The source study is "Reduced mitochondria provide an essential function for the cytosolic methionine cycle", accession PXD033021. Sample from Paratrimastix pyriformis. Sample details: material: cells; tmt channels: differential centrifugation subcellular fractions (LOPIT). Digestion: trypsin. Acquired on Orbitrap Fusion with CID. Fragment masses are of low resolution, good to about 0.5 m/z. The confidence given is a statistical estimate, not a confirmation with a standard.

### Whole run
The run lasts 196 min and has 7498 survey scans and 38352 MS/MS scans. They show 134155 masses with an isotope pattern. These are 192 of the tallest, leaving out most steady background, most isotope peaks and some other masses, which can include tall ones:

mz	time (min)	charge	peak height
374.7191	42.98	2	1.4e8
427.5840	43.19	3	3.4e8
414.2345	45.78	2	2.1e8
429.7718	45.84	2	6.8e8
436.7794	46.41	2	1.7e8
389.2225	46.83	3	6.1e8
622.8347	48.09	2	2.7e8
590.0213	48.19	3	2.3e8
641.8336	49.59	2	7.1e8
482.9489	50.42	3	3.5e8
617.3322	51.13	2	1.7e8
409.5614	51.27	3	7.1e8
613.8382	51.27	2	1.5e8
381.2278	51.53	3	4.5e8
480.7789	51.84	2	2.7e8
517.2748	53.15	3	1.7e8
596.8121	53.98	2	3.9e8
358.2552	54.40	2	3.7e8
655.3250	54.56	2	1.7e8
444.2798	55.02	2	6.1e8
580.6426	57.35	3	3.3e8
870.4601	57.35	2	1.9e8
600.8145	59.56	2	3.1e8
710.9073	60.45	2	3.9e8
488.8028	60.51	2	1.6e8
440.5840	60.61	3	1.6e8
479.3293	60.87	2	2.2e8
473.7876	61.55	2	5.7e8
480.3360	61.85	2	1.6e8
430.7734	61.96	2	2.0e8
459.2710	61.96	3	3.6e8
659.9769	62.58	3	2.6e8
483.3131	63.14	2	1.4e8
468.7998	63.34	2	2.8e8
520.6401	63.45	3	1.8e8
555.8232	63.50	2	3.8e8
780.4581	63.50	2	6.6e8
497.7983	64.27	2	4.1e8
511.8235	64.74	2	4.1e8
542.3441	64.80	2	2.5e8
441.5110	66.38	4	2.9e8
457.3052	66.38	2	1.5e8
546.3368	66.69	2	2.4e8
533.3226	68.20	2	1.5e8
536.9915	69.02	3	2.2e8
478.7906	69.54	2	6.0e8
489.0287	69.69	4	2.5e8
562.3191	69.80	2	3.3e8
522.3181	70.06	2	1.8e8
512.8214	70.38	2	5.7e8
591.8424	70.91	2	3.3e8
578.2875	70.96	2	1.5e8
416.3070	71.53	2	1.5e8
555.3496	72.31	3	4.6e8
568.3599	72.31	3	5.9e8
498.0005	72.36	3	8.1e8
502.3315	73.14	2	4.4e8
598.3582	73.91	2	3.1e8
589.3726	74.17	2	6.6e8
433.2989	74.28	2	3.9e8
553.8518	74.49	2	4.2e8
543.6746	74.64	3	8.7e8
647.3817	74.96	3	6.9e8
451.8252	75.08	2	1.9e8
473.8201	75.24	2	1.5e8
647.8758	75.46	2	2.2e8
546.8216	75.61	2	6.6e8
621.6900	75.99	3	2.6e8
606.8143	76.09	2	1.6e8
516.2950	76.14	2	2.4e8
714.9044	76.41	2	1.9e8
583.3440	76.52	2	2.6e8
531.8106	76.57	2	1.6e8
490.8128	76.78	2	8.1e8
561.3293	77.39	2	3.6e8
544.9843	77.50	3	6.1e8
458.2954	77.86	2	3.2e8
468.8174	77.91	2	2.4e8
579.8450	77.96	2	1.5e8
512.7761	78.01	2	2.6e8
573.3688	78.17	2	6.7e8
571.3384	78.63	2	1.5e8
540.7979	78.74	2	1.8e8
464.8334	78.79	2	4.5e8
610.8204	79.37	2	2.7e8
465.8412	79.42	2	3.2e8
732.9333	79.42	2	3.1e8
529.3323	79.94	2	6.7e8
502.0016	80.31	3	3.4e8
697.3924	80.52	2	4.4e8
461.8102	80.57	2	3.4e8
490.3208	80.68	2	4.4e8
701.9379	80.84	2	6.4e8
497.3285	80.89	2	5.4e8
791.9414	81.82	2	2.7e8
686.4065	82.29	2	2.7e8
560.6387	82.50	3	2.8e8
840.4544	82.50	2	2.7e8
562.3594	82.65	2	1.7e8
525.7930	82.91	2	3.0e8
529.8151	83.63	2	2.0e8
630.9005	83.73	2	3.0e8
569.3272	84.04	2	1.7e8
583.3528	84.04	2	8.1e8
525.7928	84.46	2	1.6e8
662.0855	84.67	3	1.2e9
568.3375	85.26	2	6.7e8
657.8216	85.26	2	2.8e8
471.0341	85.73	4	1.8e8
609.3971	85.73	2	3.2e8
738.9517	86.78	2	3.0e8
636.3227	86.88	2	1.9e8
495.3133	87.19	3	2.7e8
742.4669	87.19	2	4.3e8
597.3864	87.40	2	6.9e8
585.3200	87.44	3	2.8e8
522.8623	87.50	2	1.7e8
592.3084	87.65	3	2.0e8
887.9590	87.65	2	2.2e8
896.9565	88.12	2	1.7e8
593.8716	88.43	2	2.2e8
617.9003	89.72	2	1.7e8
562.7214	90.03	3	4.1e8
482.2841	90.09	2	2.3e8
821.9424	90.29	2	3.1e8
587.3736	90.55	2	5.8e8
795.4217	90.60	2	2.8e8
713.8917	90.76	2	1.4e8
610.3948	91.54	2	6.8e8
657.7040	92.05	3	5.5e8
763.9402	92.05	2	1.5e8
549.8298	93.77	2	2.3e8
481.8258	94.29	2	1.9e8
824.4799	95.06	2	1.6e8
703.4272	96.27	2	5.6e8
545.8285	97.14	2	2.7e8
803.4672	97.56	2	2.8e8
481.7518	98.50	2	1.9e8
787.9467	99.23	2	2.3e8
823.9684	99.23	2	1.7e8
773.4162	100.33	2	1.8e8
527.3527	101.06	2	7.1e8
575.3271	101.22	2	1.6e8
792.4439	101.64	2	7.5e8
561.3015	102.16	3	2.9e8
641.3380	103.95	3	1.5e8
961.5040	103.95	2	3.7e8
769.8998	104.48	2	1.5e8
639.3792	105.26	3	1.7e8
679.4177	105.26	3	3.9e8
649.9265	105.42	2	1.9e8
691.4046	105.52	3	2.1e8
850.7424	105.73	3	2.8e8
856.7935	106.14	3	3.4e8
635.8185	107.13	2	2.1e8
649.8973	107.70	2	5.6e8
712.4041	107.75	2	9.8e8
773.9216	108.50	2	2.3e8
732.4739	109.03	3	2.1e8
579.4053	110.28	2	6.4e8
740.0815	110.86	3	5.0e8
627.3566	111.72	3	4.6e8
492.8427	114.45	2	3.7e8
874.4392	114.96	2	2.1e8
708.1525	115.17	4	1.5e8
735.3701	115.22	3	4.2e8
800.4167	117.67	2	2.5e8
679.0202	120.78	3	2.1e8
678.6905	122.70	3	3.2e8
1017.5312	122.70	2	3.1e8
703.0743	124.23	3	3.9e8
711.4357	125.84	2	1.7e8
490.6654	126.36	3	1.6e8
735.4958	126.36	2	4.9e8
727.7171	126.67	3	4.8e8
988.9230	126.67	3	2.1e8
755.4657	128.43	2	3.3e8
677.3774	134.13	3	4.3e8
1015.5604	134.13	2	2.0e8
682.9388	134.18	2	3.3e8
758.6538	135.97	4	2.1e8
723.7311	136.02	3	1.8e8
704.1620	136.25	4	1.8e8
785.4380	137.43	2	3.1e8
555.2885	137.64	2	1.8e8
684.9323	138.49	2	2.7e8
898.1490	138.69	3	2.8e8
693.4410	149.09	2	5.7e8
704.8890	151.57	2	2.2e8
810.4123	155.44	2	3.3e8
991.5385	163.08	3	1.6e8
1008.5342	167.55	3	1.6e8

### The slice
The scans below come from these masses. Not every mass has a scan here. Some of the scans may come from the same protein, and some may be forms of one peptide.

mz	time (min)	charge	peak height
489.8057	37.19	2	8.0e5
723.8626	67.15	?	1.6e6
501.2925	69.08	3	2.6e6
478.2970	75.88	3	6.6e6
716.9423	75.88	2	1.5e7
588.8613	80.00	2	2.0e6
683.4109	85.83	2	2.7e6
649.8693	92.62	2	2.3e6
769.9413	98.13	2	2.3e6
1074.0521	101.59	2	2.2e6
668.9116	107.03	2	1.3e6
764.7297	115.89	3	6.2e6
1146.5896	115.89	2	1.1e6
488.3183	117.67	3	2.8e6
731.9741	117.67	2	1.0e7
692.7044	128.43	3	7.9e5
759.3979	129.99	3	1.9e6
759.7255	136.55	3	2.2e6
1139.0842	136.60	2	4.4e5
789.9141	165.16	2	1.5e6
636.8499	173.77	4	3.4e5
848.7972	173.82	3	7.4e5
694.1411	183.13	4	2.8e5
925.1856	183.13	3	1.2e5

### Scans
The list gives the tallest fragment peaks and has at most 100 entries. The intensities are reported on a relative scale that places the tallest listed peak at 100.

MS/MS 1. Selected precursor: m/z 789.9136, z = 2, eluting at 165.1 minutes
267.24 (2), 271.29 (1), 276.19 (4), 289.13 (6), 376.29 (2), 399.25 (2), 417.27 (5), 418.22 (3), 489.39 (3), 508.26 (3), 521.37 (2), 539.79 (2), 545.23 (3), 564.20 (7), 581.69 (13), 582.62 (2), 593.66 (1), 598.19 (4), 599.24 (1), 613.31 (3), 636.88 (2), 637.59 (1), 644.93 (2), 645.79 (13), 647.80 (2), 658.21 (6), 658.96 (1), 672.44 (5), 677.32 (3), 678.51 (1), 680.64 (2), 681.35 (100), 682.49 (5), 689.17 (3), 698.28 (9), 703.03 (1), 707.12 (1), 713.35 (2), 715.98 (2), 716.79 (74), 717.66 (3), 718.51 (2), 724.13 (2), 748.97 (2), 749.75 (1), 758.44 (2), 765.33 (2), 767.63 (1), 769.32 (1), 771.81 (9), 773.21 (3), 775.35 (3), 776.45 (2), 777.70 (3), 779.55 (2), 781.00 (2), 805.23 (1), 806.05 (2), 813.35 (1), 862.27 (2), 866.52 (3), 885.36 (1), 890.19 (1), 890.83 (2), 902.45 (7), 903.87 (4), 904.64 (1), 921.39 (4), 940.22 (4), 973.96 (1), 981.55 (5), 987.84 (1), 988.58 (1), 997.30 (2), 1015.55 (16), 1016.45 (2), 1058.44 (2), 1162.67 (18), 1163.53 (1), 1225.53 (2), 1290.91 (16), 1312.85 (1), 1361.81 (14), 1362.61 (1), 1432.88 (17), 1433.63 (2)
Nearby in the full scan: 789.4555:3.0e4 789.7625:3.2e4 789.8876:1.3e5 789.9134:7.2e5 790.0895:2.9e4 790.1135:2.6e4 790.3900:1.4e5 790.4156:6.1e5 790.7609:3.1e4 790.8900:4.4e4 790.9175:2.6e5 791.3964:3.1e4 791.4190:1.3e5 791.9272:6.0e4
First choice: [TMT6plex]-VDTIDELFQAAQ
Estimated confidence: 0.99
From: Acetyl-CoA synthetase (PAPYR_6378, A0ABQ8UIG0)
Peak identities:
y3: 289.13
y4: 417.27
b3: 545.23
y5: 564.20
b4: 658.21
y6: 677.32
y6 isotope: 678.51
prec-H2O++: 781.00
b6: 902.45
y8: 921.39
b7: 1015.55
b8: 1162.67
b8 isotope: 1163.53
b9: 1290.91
b10: 1361.81
b10 isotope: 1362.61
b11: 1432.88

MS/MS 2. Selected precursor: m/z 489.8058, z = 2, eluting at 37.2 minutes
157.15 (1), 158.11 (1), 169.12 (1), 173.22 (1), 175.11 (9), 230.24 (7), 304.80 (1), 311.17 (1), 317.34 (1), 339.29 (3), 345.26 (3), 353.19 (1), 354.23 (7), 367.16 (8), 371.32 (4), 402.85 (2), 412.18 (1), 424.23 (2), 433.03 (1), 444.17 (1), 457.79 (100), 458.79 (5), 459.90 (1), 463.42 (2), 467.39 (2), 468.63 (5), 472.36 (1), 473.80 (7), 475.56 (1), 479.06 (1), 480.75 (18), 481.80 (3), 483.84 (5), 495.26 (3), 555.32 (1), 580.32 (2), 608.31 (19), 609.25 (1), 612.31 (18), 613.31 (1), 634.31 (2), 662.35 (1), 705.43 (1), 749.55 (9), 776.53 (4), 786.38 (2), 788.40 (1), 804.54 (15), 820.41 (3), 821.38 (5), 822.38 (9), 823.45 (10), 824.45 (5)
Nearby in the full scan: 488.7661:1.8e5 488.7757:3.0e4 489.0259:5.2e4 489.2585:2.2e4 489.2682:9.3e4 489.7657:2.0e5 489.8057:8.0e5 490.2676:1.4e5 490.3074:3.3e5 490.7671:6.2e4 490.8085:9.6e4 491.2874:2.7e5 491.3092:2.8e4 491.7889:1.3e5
First choice: [TMT6plex]-HGALPVR
Estimated confidence: 0.99
From: Uncharacterized protein (PAPYR_5637, A0ABQ8UMV8)
Peak identities:
y1: 175.11
a1: 339.29
y3-NH3: 354.23
b1: 367.16
y3: 371.32
b2: 424.23
prec-H2O++: 480.75
b3: 495.26
a4: 580.32
b4: 608.31
b4 isotope: 609.25
y6: 612.31
y6 isotope: 613.31
a6: 776.53
b6-H2O: 786.38
b6: 804.54

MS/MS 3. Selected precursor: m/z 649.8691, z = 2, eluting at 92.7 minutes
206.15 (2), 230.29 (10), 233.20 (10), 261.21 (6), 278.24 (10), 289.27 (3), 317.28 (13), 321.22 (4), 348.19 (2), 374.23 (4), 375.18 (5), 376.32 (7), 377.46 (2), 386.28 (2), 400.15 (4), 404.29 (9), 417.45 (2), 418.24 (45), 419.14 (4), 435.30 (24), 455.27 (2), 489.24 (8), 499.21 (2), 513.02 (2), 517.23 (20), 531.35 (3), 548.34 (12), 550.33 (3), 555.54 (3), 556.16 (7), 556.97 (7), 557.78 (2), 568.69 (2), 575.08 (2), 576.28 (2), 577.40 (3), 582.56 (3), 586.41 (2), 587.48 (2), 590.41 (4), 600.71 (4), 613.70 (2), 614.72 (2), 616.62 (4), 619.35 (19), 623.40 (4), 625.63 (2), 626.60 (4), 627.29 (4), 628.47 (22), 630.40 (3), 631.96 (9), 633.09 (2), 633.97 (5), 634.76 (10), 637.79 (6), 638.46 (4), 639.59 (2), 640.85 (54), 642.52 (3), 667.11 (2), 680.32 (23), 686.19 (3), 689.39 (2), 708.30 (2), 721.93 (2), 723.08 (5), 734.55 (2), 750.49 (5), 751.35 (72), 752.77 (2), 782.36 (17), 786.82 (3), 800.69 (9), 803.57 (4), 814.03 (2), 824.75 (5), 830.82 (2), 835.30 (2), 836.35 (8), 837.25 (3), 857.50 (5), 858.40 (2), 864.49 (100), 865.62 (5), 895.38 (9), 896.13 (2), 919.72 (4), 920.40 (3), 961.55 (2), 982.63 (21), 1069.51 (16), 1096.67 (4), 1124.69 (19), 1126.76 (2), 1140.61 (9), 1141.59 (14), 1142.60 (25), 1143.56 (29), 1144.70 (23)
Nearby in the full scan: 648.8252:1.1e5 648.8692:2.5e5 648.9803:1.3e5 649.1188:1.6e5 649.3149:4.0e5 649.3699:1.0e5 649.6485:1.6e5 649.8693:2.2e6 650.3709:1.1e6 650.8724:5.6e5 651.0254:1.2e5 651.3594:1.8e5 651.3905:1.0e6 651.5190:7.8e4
First choice: [TMT6plex]-SSLYALPYR
Estimated confidence: 0.99
From: Uncharacterized protein (PAPYR_5637, A0ABQ8UMV8)
Peak identities:
a1: 289.27
b1: 317.28
y2-NH3: 321.22
a2: 376.32
b2-H2O: 386.28
b2: 404.29
y3-NH3: 418.24
y3-NH3 isotope: 419.14
y3: 435.30
a3: 489.24
b3-H2O: 499.21
b3: 517.23
y4: 548.34
y5: 619.35
prec-H2O++: 640.85
b4: 680.32
b5: 751.35
y6: 782.36
b6: 864.49
b6 isotope: 865.62
y7: 895.38
b7: 961.55
y8: 982.63
b8: 1124.69

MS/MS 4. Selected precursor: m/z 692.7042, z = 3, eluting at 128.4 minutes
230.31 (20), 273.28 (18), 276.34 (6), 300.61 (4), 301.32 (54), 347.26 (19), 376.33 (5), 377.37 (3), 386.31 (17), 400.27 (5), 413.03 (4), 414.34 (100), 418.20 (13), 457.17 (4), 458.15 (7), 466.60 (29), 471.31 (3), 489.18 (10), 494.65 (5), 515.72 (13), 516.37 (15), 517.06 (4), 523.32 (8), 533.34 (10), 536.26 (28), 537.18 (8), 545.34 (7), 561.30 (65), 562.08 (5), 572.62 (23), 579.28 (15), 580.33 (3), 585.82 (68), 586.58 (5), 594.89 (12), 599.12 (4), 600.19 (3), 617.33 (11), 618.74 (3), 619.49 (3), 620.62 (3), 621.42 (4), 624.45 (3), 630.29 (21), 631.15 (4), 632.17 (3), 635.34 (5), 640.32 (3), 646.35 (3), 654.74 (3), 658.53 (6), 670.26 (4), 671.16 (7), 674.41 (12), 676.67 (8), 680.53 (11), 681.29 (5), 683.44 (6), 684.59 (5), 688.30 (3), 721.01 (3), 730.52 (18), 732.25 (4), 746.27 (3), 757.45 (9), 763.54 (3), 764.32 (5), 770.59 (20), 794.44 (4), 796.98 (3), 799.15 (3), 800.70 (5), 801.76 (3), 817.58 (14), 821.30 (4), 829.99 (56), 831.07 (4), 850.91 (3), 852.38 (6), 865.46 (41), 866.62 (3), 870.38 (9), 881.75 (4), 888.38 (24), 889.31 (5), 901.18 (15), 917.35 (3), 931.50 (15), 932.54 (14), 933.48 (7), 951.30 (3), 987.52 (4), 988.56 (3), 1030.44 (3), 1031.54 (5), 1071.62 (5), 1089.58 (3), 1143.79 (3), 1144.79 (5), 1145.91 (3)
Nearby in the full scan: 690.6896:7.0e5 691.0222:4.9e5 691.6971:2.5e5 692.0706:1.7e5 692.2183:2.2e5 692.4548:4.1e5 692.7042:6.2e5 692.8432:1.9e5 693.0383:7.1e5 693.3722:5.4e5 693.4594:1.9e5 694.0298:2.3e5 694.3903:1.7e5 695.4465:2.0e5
First choice: [TMT6plex]-VETVVC[Carbamidomethyl]ATVAEAQAAATR
Estimated confidence: 0.99
From: Acetyl-CoA synthetase (PAPYR_6378, A0ABQ8UIG0)
Peak identities:
a1: 301.32
y3: 347.26
y4: 418.20
b2: 458.15
y5-H2O: 471.31
y5: 489.18
b9-H2O++: 585.82
b9++: 594.89
y6: 617.33
b10++ or a4: 630.29
b4: 658.53
y7: 688.30
b12++: 730.52
b5: 757.45
y8: 817.58
b14++: 829.99
b15++: 865.46
y9: 888.38
y9 isotope: 889.31
b16++: 901.18
y10: 987.52
b8: 1089.58

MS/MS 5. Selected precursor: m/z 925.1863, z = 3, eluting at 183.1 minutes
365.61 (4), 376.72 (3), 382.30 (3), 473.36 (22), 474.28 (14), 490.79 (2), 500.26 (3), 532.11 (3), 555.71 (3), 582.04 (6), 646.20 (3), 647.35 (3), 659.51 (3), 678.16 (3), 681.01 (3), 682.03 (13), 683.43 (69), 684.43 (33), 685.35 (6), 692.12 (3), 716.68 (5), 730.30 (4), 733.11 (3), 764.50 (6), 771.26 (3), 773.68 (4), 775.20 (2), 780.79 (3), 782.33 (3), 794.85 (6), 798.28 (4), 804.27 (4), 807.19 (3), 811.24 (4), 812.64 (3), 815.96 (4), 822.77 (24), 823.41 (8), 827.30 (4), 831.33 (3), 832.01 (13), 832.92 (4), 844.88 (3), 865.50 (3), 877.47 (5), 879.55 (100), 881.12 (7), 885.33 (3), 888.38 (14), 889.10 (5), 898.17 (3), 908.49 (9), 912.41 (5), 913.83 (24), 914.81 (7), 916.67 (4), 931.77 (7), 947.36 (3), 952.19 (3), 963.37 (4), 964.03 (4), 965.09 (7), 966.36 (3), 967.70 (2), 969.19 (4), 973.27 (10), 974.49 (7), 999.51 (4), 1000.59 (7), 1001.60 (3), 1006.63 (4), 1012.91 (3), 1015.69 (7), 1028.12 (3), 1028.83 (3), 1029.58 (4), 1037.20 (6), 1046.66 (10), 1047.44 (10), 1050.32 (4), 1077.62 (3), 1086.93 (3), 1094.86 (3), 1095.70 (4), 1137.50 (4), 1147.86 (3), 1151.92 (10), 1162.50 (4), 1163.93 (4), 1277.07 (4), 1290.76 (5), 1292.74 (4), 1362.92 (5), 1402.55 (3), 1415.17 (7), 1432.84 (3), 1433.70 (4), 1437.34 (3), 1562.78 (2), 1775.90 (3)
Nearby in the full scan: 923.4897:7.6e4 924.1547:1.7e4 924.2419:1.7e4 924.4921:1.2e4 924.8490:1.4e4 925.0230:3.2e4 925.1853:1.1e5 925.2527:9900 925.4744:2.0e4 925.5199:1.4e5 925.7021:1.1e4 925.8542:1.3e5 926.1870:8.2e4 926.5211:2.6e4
Compared with scan 1, the neutral mass is about 1194.72 Da heavier. Recurring here: that scan's b7, b8, b9 and b11.
First choice: [TMT6plex]-VDTIDELFQAAQTLSTQPLPK[TMT6plex]
Estimated confidence: 0.99
From: Acetyl-CoA synthetase (PAPYR_6378, A0ABQ8UIG0)
Peak identities:
y2: 473.36
y4: 683.43
y4 isotope: 684.43
b13-H2O++: 822.77
b14++: 888.38
b16-H2O++: 973.27
y7: 999.51
b7: 1015.69
b8: 1162.50
b9: 1290.76
b11: 1432.84

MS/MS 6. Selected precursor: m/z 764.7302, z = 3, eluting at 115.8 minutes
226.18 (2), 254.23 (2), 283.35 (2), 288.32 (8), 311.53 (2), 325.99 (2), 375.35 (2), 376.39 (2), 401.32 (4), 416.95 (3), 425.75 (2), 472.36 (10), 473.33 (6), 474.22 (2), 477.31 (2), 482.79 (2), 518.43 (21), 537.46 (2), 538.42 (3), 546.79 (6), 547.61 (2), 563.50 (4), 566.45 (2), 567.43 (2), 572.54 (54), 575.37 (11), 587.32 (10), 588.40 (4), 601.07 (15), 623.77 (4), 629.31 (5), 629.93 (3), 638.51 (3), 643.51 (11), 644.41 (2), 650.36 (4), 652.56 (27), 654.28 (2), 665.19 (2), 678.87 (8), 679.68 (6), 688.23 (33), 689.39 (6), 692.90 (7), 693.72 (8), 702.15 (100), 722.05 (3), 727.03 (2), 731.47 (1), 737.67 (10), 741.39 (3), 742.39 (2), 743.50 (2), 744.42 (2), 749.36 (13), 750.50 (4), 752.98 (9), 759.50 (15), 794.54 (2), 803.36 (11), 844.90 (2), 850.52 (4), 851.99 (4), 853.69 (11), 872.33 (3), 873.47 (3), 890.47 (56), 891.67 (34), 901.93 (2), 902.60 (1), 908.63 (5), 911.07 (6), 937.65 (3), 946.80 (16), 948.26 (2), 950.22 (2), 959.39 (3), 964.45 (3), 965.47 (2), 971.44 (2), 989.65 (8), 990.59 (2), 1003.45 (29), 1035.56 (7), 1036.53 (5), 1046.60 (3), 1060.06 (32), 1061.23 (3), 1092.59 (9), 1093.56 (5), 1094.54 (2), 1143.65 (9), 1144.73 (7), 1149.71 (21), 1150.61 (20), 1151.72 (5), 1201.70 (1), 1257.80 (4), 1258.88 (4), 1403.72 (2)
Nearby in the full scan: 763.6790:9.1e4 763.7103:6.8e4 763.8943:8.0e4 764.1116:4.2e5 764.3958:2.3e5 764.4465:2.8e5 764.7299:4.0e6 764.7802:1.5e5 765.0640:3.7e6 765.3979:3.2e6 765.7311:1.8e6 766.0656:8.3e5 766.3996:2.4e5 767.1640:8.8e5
First choice: [TMT6plex]-M[Oxidation]C[Carbamidomethyl]IVTNAGGPGVMATDALIR
Estimated confidence: 0.99
From: Acetyl-CoA synthetase (PAPYR_6378, A0ABQ8UIG0)
Peak identities:
y2: 288.32
y3: 401.32
y4: 472.36
b7++: 518.43
y11++: 572.54
b9++: 575.37
y5: 587.32
y5 isotope: 588.40
y12++: 601.07
y13++: 629.31
b11-H2O++: 643.51
b3: 650.36
b11++: 652.56
y6: 688.23
y6 isotope: 689.39
b12-H2O++: 692.90
b12++: 702.15
y15++: 722.05
y7-H2O: 741.39
y7-H2O isotope: 742.39
b4: 749.36
b4 isotope: 750.50
y7: 759.50
b14++: 803.36
b5: 850.52
b15++: 853.69
y8: 890.47
b16++: 911.07
b17++: 946.80
b6: 964.45
b6 isotope: 965.47
y9: 989.65
y9 isotope: 990.59
b18++: 1003.45
b7: 1035.56
b7 isotope: 1036.53
y10: 1046.60
b8: 1092.59
b8 isotope: 1093.56
y11: 1143.65
y11 isotope: 1144.73
b9: 1149.71
y13: 1257.80
y13 isotope: 1258.88

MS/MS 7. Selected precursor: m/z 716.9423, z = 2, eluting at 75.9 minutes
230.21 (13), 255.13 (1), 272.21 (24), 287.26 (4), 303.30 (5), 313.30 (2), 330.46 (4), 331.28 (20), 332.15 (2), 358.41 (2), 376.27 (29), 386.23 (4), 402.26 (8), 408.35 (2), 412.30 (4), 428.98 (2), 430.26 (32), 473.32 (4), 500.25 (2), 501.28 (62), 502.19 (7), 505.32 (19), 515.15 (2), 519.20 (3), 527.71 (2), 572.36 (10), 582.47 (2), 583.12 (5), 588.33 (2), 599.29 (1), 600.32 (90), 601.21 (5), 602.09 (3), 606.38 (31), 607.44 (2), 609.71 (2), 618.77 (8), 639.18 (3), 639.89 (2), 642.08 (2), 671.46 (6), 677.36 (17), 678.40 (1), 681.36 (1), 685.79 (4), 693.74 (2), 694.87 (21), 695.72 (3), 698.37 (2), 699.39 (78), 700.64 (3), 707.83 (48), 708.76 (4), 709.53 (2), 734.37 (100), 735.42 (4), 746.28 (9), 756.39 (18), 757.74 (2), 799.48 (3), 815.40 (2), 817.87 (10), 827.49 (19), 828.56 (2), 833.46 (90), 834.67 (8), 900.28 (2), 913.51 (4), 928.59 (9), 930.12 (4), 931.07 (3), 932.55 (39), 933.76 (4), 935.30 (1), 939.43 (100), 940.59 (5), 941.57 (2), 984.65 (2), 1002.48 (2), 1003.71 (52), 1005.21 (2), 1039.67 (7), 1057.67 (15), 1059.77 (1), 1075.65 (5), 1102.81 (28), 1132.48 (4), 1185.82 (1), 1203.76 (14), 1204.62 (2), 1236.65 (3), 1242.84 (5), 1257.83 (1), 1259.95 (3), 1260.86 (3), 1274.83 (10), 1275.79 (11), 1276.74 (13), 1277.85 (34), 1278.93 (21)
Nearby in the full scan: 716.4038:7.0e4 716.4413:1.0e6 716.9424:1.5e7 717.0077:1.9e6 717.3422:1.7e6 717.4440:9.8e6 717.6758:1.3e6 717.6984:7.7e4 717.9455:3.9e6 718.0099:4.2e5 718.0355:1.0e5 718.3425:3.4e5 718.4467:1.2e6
First choice: [TMT6plex]-TVAVVGATEK[TMT6plex]
Estimated confidence: 0.99
From: Acetyl-CoA synthetase (PAPYR_6378, A0ABQ8UIG0)
Peak identities:
a1: 303.30
b1: 331.28
y1: 376.27
a2: 402.26
b2-H2O: 412.30
b2: 430.26
a3: 473.32
b3: 501.28
b3 isotope: 502.19
y2: 505.32
a4: 572.36
b4-H2O: 582.47
b4: 600.32
b4 isotope: 601.21
y3: 606.38
y3 isotope: 607.44
a5: 671.46
y4: 677.36
y4 isotope: 678.40
b5: 699.39
prec-H2O++: 707.83
y5: 734.37
y5 isotope: 735.42
b6: 756.39
a7: 799.48
b7: 827.49
b7 isotope: 828.56
y6: 833.46
b8: 928.59
y7: 932.55
y8: 1003.71
b9-H2O: 1039.67
b9: 1057.67
y9: 1102.81

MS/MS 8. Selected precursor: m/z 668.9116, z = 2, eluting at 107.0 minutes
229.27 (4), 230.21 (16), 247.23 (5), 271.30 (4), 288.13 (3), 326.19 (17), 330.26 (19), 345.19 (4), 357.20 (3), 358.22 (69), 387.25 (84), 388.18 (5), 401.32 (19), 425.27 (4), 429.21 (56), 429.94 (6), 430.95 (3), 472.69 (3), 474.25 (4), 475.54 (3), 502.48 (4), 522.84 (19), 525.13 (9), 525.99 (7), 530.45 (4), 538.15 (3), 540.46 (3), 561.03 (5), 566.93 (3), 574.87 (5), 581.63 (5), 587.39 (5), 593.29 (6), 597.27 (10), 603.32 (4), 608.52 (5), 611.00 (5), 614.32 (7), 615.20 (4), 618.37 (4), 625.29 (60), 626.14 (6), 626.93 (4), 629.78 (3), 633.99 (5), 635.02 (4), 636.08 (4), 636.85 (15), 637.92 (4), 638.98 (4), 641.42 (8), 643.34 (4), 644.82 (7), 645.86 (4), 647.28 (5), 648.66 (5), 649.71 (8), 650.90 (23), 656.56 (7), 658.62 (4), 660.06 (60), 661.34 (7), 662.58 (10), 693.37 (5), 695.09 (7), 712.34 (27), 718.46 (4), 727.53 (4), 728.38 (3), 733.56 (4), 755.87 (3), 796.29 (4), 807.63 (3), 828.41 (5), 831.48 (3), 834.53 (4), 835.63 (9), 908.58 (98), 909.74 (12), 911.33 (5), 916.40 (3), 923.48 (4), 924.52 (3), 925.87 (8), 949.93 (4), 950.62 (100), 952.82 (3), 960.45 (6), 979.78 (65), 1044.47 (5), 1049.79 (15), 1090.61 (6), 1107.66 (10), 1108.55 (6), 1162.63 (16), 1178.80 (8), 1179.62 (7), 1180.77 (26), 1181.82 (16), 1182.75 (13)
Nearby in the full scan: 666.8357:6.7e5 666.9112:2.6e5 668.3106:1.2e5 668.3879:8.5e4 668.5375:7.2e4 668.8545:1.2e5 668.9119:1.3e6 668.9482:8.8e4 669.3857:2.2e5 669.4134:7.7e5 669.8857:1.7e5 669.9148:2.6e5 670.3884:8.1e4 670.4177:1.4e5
First choice: [TMT6plex]-QAPVPLDVLR
Estimated confidence: 0.99
From: Uncharacterized protein (PAPYR_5637, A0ABQ8UMV8)
Peak identities:
y2: 288.13
a1: 330.26
b1: 358.22
y3: 387.25
y3 isotope: 388.18
a2: 401.32
b2: 429.21
a4 or y5-H2O: 597.27
b4: 625.29
b4 isotope: 626.14
prec-H2O++: 660.06
y6: 712.34
b6: 835.63
y8: 908.58
y8 isotope: 909.74
b7: 950.62
y9: 979.78
b8: 1049.79
b9: 1162.63

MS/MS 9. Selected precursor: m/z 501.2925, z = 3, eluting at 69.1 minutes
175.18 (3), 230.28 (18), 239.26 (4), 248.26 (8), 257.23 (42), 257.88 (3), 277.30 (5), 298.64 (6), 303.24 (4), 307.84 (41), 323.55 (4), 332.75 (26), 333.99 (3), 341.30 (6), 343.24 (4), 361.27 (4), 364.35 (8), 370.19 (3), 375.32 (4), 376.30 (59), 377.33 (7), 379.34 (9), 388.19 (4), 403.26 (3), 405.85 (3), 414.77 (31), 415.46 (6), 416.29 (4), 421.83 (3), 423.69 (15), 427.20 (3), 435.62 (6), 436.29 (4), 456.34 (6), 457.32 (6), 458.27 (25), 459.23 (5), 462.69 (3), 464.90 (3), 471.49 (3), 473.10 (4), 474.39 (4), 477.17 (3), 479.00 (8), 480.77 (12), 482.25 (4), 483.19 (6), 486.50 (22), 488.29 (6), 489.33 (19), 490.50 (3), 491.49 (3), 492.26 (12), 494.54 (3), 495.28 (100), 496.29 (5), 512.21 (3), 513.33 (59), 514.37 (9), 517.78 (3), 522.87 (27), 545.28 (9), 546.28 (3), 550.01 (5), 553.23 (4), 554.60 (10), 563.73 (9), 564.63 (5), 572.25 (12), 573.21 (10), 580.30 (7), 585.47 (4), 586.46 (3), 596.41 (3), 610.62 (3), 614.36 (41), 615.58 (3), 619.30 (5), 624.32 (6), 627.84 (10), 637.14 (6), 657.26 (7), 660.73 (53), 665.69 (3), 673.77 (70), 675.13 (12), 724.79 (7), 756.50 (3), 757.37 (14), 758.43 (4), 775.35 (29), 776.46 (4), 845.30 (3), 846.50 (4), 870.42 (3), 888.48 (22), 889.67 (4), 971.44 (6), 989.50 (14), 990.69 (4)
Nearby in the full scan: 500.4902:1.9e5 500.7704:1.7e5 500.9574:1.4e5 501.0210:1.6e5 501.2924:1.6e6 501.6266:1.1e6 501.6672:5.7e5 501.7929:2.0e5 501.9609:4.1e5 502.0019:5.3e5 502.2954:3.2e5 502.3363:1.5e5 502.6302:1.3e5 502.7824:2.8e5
First choice: [TMT6plex]-LN[Deamidated]SETITHK[TMT6plex]
Estimated confidence: 0.99
From: Acetyl-CoA synthetase (PAPYR_6378, A0ABQ8UIG0)
Peak identities:
y2++: 257.23
y3++: 307.84
b1: 343.24
y1: 376.30
y1 isotope: 377.33
b5-H2O++: 379.34
y5++: 414.77
b2: 458.27
b2 isotope: 459.23
b7-H2O++: 486.50
y2: 513.33
y2 isotope: 514.37
y7++: 522.87
b3: 545.28
b3 isotope: 546.28
b8++: 563.73
y8++: 580.30
y3: 614.36
b5-H2O: 757.37
b5-H2O isotope: 758.43
b5: 775.35
b5 isotope: 776.46
b6: 888.48
b6 isotope: 889.67
b7: 989.50
b7 isotope: 990.69

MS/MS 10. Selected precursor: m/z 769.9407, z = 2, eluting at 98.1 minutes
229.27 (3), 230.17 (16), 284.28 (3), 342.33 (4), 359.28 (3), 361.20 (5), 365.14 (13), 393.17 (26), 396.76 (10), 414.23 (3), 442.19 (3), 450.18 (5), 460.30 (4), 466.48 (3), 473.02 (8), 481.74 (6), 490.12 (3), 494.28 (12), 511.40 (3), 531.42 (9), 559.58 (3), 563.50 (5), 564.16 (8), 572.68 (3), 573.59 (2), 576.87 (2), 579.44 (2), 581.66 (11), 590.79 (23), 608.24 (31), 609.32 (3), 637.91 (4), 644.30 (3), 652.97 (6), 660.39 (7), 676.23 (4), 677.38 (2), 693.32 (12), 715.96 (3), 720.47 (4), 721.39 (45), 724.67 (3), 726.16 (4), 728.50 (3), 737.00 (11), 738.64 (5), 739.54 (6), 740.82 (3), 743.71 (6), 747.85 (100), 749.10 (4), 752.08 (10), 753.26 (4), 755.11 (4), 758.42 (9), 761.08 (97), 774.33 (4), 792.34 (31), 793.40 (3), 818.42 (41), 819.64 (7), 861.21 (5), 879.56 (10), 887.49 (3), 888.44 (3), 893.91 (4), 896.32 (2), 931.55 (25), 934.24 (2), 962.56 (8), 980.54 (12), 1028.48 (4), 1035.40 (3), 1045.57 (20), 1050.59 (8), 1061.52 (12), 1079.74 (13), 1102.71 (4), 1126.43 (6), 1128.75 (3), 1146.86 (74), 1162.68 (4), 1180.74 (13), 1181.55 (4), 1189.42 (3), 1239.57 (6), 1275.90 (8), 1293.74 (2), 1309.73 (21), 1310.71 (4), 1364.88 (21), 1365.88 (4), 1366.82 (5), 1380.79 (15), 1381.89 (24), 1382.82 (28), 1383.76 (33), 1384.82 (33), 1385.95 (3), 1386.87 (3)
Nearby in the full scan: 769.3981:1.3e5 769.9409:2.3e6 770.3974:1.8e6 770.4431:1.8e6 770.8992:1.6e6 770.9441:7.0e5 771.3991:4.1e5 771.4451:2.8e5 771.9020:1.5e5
First choice: [TMT6plex]-YTNLASTVTLAR
Estimated confidence: 0.99
From: Uncharacterized protein (PAPYR_5637, A0ABQ8UMV8)
Peak identities:
y3: 359.28
a1: 365.14
b1: 393.17
y4-H2O: 442.19
y4: 460.30
b2: 494.28
b3: 608.24
b3 isotope: 609.32
y6: 660.39
a4: 693.32
b4: 721.39
prec-H2O++: 761.08
b5-H2O: 774.33
b5: 792.34
b5 isotope: 793.40
y8: 818.42
b6: 879.56
y9: 931.55
b7-H2O: 962.56
b7: 980.54
y10-NH3: 1028.48
y10: 1045.57
b8-H2O: 1061.52
b8: 1079.74
y11-H2O: 1128.75
y11: 1146.86
b9-H2O: 1162.68
b9: 1180.74
b9 isotope: 1181.55
b10-H2O: 1275.90
b10: 1293.74
b11: 1364.88
b11 isotope: 1365.88

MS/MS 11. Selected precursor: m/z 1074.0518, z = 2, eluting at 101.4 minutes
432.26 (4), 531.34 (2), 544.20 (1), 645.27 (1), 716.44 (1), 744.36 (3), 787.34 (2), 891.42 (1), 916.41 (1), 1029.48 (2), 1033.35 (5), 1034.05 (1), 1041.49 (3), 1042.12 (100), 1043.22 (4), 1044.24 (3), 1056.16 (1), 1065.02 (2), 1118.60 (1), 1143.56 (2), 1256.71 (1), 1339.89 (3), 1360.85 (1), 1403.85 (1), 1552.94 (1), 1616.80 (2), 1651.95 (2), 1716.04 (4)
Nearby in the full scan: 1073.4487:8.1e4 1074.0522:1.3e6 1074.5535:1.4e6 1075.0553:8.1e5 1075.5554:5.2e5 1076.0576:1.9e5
First choice: [TMT6plex]-SDVGGVM[Oxidation]LNIENEAQVAR
Estimated confidence: 0.99
From: Acetyl-CoA synthetase (PAPYR_6378, A0ABQ8UIG0)
Peak identities:
b2: 432.26
b6: 744.36
y7: 787.34
b7: 891.42
y8: 916.41
b9: 1118.60
y16: 1716.04

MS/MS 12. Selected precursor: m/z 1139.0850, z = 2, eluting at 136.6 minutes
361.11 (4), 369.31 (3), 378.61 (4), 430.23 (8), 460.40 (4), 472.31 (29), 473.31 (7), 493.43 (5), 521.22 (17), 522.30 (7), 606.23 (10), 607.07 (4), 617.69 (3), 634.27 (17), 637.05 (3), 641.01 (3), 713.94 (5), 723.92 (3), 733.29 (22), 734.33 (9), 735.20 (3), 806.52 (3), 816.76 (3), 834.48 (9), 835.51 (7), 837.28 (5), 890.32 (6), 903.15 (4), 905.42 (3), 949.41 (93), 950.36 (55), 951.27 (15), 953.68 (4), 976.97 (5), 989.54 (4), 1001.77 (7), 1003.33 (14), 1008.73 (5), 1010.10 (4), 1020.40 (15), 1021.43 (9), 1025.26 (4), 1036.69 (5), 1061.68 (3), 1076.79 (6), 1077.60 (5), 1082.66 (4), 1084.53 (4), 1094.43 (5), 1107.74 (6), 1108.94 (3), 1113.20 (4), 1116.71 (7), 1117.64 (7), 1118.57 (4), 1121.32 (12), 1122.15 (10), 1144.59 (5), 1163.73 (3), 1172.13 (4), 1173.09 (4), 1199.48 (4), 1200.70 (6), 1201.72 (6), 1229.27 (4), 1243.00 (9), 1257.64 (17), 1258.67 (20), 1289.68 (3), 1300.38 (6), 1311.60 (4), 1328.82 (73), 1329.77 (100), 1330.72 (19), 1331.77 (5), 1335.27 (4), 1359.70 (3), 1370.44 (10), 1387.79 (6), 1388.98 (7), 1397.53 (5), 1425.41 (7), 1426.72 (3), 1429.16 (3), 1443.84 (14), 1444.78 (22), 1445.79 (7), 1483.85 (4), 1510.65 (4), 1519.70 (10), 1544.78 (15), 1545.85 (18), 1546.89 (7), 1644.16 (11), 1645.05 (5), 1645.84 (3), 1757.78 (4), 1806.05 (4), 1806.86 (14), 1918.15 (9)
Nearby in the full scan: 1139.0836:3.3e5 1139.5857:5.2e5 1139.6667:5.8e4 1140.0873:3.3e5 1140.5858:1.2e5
Compared with scan 6, the neutral mass is about 15.01 Da lighter. Recurring here: that scan's y4, y8, y9 and y13. Shifted by that mass: scan 6's b6 to 949.41, b7 to 1020.40.
First choice: [TMT6plex]-MC[Carbamidomethyl]IVTN[Deamidated]AGGPGVMATDALIR
Estimated confidence: 0.99
From: Acetyl-CoA synthetase (PAPYR_6378, A0ABQ8UIG0)
Peak identities:
b1: 361.11
y4: 472.31
y4 isotope: 473.31
b2: 521.22
b2 isotope: 522.30
a3: 606.23
b3: 634.27
b4: 733.29
b4 isotope: 734.33
a5: 806.52
b5: 834.48
y8: 890.32
b6: 949.41
b6 isotope: 950.36
y9: 989.54
b7-NH3: 1003.33
b7: 1020.40
b7 isotope: 1021.43
b9-NH3: 1117.64
b9-NH3 isotope: 1118.57
y12: 1200.70
y12 isotope: 1201.72
y13: 1257.64
y14-NH3: 1311.60
y14: 1328.82
a12: 1359.70
b12: 1387.79
y15-NH3: 1426.72
y15: 1443.84
y16: 1544.78
y16 isotope: 1545.85

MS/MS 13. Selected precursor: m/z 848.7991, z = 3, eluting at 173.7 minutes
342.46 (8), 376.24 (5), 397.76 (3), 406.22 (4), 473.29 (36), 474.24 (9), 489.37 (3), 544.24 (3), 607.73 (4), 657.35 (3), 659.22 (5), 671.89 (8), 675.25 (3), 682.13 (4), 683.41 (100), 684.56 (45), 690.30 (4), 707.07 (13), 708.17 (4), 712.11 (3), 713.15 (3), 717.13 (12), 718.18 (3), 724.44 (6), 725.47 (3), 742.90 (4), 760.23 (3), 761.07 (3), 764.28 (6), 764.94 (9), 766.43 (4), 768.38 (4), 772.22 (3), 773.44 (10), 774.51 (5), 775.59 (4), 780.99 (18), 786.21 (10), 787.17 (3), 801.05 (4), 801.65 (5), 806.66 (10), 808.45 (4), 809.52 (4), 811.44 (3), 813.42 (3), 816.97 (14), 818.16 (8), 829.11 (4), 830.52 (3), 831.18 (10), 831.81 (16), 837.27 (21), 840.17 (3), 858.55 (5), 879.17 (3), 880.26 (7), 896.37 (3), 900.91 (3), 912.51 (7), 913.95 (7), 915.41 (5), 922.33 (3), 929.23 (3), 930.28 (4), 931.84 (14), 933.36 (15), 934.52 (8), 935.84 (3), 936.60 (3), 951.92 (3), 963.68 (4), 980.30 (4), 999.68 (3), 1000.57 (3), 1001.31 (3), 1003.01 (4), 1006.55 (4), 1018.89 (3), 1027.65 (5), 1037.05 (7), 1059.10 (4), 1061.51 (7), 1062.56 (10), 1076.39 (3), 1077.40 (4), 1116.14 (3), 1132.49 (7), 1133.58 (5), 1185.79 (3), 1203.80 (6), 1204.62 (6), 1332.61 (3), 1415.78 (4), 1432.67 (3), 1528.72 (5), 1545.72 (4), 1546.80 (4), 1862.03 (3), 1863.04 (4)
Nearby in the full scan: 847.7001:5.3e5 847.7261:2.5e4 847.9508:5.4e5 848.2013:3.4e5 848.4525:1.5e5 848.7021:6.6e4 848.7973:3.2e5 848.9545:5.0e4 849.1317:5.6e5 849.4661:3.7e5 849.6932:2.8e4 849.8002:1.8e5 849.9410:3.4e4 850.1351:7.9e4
Relative to scan 5, this peptide measures about 229.16 Da lighter. The peaks in common include scan 5's y2, y4 and y7. Moved by the same mass, divided by the ion's charge: scan 5's b7 to 786.21, b8 to 933.36, b9 to 1061.51, b14++ to 773.44.
First choice: VDTIDELFQAAQTLSTQPLPK[TMT6plex]
Estimated confidence: 0.99
From: Acetyl-CoA synthetase (PAPYR_6378, A0ABQ8UIG0)
Peak identities:
y4++: 342.46
y1: 376.24
y5++: 406.22
y2: 473.29
y2 isotope: 474.24
b5: 544.24
y10++: 671.89
y4: 683.41
y4 isotope: 684.56
y11++: 707.07
b13++: 717.13
b7-H2O: 768.38
b14++: 773.44
b7: 786.21
b7 isotope: 787.17
y13++: 806.66
y5: 811.44
b15++: 816.97
y6: 912.51
b8-H2O: 915.41
b17++: 931.84
b8: 933.36
b8 isotope: 934.52
y15++: 936.60
y7: 999.68
b9: 1061.51
b10: 1132.49
b10 isotope: 1133.58
b13: 1432.67
b14-NH3: 1528.72
b14: 1545.72
b14 isotope: 1546.80

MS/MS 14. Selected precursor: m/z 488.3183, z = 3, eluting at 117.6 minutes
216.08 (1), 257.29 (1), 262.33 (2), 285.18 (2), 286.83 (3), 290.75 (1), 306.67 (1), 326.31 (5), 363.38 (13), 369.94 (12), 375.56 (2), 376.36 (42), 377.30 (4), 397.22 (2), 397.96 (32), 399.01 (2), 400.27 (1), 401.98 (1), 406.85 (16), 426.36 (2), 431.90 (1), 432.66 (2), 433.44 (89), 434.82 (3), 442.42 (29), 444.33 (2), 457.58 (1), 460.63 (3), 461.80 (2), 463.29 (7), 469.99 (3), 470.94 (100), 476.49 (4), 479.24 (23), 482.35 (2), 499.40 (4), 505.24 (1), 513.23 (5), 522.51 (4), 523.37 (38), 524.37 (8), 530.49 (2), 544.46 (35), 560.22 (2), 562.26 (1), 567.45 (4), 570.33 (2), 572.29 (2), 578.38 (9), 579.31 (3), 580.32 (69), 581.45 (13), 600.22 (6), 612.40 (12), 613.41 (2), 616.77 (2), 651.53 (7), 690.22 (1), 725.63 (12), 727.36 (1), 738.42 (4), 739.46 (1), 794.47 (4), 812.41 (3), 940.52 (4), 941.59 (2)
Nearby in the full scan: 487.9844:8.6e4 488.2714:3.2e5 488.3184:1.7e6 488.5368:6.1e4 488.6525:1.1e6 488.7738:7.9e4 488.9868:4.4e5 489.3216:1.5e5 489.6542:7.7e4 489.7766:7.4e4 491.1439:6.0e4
First choice: [TMT6plex]-AVVIISAGFK[TMT6plex]
Estimated confidence: 0.99
From: Acetyl-CoA synthetase (PAPYR_6378, A0ABQ8UIG0)
Peak identities:
y4++: 326.31
b5++: 363.38
y5++: 369.94
y1: 376.36
y1 isotope: 377.30
b6-H2O++: 397.96
b6++: 406.85
y6++: 426.36
b7-H2O++: 433.44
b7++: 442.42
b8++: 470.94
b3: 499.40
y2: 523.37
y2 isotope: 524.37
b9++: 544.46
y3: 580.32
y3 isotope: 581.45
b4: 612.40
b4 isotope: 613.41
y4: 651.53
b5: 725.63
y5: 738.42
y5 isotope: 739.46
b6: 812.41
b8: 940.52
b8 isotope: 941.59

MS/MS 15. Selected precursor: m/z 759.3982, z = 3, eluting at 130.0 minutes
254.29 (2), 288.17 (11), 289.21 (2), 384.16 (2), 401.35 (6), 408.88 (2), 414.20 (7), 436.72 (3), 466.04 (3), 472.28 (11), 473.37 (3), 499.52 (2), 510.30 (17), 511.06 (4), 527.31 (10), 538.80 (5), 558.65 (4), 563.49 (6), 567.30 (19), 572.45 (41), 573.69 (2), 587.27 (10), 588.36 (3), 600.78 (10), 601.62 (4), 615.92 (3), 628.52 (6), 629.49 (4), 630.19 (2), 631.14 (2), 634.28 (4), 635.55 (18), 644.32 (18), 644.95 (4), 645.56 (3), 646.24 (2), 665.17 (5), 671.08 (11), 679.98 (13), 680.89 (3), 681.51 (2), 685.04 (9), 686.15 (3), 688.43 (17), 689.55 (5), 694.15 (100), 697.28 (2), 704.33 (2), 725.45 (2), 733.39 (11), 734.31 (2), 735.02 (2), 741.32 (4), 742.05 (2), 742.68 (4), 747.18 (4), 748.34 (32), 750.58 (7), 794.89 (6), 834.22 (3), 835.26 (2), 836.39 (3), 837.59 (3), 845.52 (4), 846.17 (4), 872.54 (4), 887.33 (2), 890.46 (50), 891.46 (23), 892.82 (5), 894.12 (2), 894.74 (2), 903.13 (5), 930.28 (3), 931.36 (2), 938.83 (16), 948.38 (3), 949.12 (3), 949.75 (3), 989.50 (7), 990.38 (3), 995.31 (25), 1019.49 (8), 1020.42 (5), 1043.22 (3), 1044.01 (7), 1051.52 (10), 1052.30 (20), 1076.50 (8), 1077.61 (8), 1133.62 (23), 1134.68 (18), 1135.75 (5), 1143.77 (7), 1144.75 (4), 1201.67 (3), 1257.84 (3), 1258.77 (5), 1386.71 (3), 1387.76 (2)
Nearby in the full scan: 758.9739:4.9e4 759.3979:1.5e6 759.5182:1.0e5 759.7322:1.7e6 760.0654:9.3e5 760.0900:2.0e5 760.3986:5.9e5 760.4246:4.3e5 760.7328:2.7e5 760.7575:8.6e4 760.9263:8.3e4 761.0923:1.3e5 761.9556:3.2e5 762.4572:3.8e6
Against scan 12, the neutral mass is about 0.98 Da lighter. Recurring here: that scan's b3, b4, y4, y8 and y9.
First choice: [TMT6plex]-MC[Carbamidomethyl]IVTNAGGPGVMATDALIR
Estimated confidence: 0.99
From: Acetyl-CoA synthetase (PAPYR_6378, A0ABQ8UIG0)
Peak identities:
y2: 288.17
y3: 401.35
y4: 472.28
y4 isotope: 473.37
b7++: 510.30
b9++: 567.30
y11++: 572.45
y5: 587.27
y5 isotope: 588.36
y12++: 600.78
b3: 634.28
b11-H2O++: 635.55
b11++: 644.32
b12-H2O++: 685.04
y6: 688.43
y6 isotope: 689.55
b12++: 694.15
b4: 733.39
b4 isotope: 734.31
b14++: 794.89
y8: 890.46
y8 isotope: 891.46
b17++: 938.83
b6: 948.38
y9: 989.50
y9 isotope: 990.38
b18++: 995.31
b7: 1019.49
b7 isotope: 1020.42
b19++: 1051.52
b8: 1076.50
b9: 1133.62
b9 isotope: 1134.68
b12: 1386.71
b12 isotope: 1387.76

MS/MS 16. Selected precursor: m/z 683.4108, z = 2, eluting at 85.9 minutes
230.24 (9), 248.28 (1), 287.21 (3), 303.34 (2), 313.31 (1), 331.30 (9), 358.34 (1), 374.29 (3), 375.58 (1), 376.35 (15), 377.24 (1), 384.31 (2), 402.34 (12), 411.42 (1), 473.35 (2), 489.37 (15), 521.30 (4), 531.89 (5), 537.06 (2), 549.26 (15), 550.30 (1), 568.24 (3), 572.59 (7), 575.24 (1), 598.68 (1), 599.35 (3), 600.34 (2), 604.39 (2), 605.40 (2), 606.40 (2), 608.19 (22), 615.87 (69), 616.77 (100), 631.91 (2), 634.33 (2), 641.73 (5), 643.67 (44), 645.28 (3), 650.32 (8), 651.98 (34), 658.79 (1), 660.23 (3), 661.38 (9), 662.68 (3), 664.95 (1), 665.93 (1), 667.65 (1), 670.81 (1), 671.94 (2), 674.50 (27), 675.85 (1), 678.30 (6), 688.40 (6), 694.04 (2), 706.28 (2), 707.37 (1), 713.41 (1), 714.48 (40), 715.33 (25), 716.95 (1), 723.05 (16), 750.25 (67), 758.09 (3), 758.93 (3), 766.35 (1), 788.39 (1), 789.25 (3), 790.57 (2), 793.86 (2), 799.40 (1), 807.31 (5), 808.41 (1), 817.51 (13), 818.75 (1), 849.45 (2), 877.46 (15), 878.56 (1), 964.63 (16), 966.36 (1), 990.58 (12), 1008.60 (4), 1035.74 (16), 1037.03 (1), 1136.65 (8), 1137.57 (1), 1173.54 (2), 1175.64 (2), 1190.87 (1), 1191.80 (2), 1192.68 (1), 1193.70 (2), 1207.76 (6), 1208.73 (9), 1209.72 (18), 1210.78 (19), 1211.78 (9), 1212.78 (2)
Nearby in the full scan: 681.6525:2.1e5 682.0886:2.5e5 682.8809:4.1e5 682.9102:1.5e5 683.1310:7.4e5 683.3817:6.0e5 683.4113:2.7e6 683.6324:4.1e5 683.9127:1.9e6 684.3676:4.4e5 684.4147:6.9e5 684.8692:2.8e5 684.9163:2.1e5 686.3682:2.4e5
First choice: [TMT6plex]-TAFEAQLK[TMT6plex]
Estimated confidence: 0.99
From: Uncharacterized protein (PAPYR_5637, A0ABQ8UMV8)
Peak identities:
a1: 303.34
b1: 331.30
a2: 374.29
y1: 376.35
y1 isotope: 377.24
b2: 402.34
y2: 489.37
a3: 521.30
b3: 549.26
b3 isotope: 550.30
prec-H2O++: 674.50
b4: 678.30
y4: 688.40
y5: 817.51
b6: 877.46
b6 isotope: 878.56
y6: 964.63
b7: 990.58
y7: 1035.74

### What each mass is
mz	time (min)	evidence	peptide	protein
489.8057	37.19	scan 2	[TMT6plex]-HGALPVR	Uncharacterized protein (A0ABQ8UMV8)
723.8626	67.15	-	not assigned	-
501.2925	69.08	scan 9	[TMT6plex]-LN[Deamidated]SETITHK[TMT6plex]	Acetyl-CoA synthetase (A0ABQ8UIG0)
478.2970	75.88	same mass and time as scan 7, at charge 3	[TMT6plex]-TVAVVGATEK[TMT6plex]	Acetyl-CoA synthetase (A0ABQ8UIG0)
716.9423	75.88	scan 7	[TMT6plex]-TVAVVGATEK[TMT6plex]	Acetyl-CoA synthetase (A0ABQ8UIG0)
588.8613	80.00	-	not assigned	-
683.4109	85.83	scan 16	[TMT6plex]-TAFEAQLK[TMT6plex]	Uncharacterized protein (A0ABQ8UMV8)
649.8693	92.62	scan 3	[TMT6plex]-SSLYALPYR	Uncharacterized protein (A0ABQ8UMV8)
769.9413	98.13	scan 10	[TMT6plex]-YTNLASTVTLAR	Uncharacterized protein (A0ABQ8UMV8)
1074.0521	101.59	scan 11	[TMT6plex]-SDVGGVM[Oxidation]LNIENEAQVAR	Acetyl-CoA synthetase (A0ABQ8UIG0)
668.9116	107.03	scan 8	[TMT6plex]-QAPVPLDVLR	Uncharacterized protein (A0ABQ8UMV8)
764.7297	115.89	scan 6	[TMT6plex]-M[Oxidation]C[Carbamidomethyl]IVTNAGGPGVMATDALIR	Acetyl-CoA synthetase (A0ABQ8UIG0)
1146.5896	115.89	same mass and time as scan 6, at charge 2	[TMT6plex]-M[Oxidation]C[Carbamidomethyl]IVTNAGGPGVMATDALIR	Acetyl-CoA synthetase (A0ABQ8UIG0)
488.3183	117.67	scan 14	[TMT6plex]-AVVIISAGFK[TMT6plex]	Acetyl-CoA synthetase (A0ABQ8UIG0)
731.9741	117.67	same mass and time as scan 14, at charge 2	[TMT6plex]-AVVIISAGFK[TMT6plex]	Acetyl-CoA synthetase (A0ABQ8UIG0)
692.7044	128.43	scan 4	[TMT6plex]-VETVVC[Carbamidomethyl]ATVAEAQAAATR	Acetyl-CoA synthetase (A0ABQ8UIG0)
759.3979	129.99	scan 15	[TMT6plex]-MC[Carbamidomethyl]IVTNAGGPGVMATDALIR	Acetyl-CoA synthetase (A0ABQ8UIG0)
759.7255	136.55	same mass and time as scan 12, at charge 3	[TMT6plex]-MC[Carbamidomethyl]IVTN[Deamidated]AGGPGVMATDALIR	Acetyl-CoA synthetase (A0ABQ8UIG0)
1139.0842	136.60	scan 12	[TMT6plex]-MC[Carbamidomethyl]IVTN[Deamidated]AGGPGVMATDALIR	Acetyl-CoA synthetase (A0ABQ8UIG0)
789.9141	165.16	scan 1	[TMT6plex]-VDTIDELFQAAQ	Acetyl-CoA synthetase (A0ABQ8UIG0)
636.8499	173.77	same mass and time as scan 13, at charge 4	VDTIDELFQAAQTLSTQPLPK[TMT6plex]	Acetyl-CoA synthetase (A0ABQ8UIG0)
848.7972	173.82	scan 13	VDTIDELFQAAQTLSTQPLPK[TMT6plex]	Acetyl-CoA synthetase (A0ABQ8UIG0)
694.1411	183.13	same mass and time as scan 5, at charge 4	[TMT6plex]-VDTIDELFQAAQTLSTQPLPK[TMT6plex]	Acetyl-CoA synthetase (A0ABQ8UIG0)
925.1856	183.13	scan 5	[TMT6plex]-VDTIDELFQAAQTLSTQPLPK[TMT6plex]	Acetyl-CoA synthetase (A0ABQ8UIG0)

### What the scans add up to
- Scans 1, 4, 5, 6, 7, 9, 11, 12, 13, 14 and 15: 8 peptides of Acetyl-CoA synthetase (PAPYR_6378, A0ABQ8UIG0). These scans cover residues 12-21, 95-104, 280-300, 304-323, 511-528 and 537-563 of its 901 residues.
- Scans 2, 3, 8, 10 and 16: 5 peptides of Uncharacterized protein (PAPYR_5637, A0ABQ8UMV8). These scans cover residues 479-488, 524-532, 904-915, 950-957 and 1136-1142 of its 1349 residues.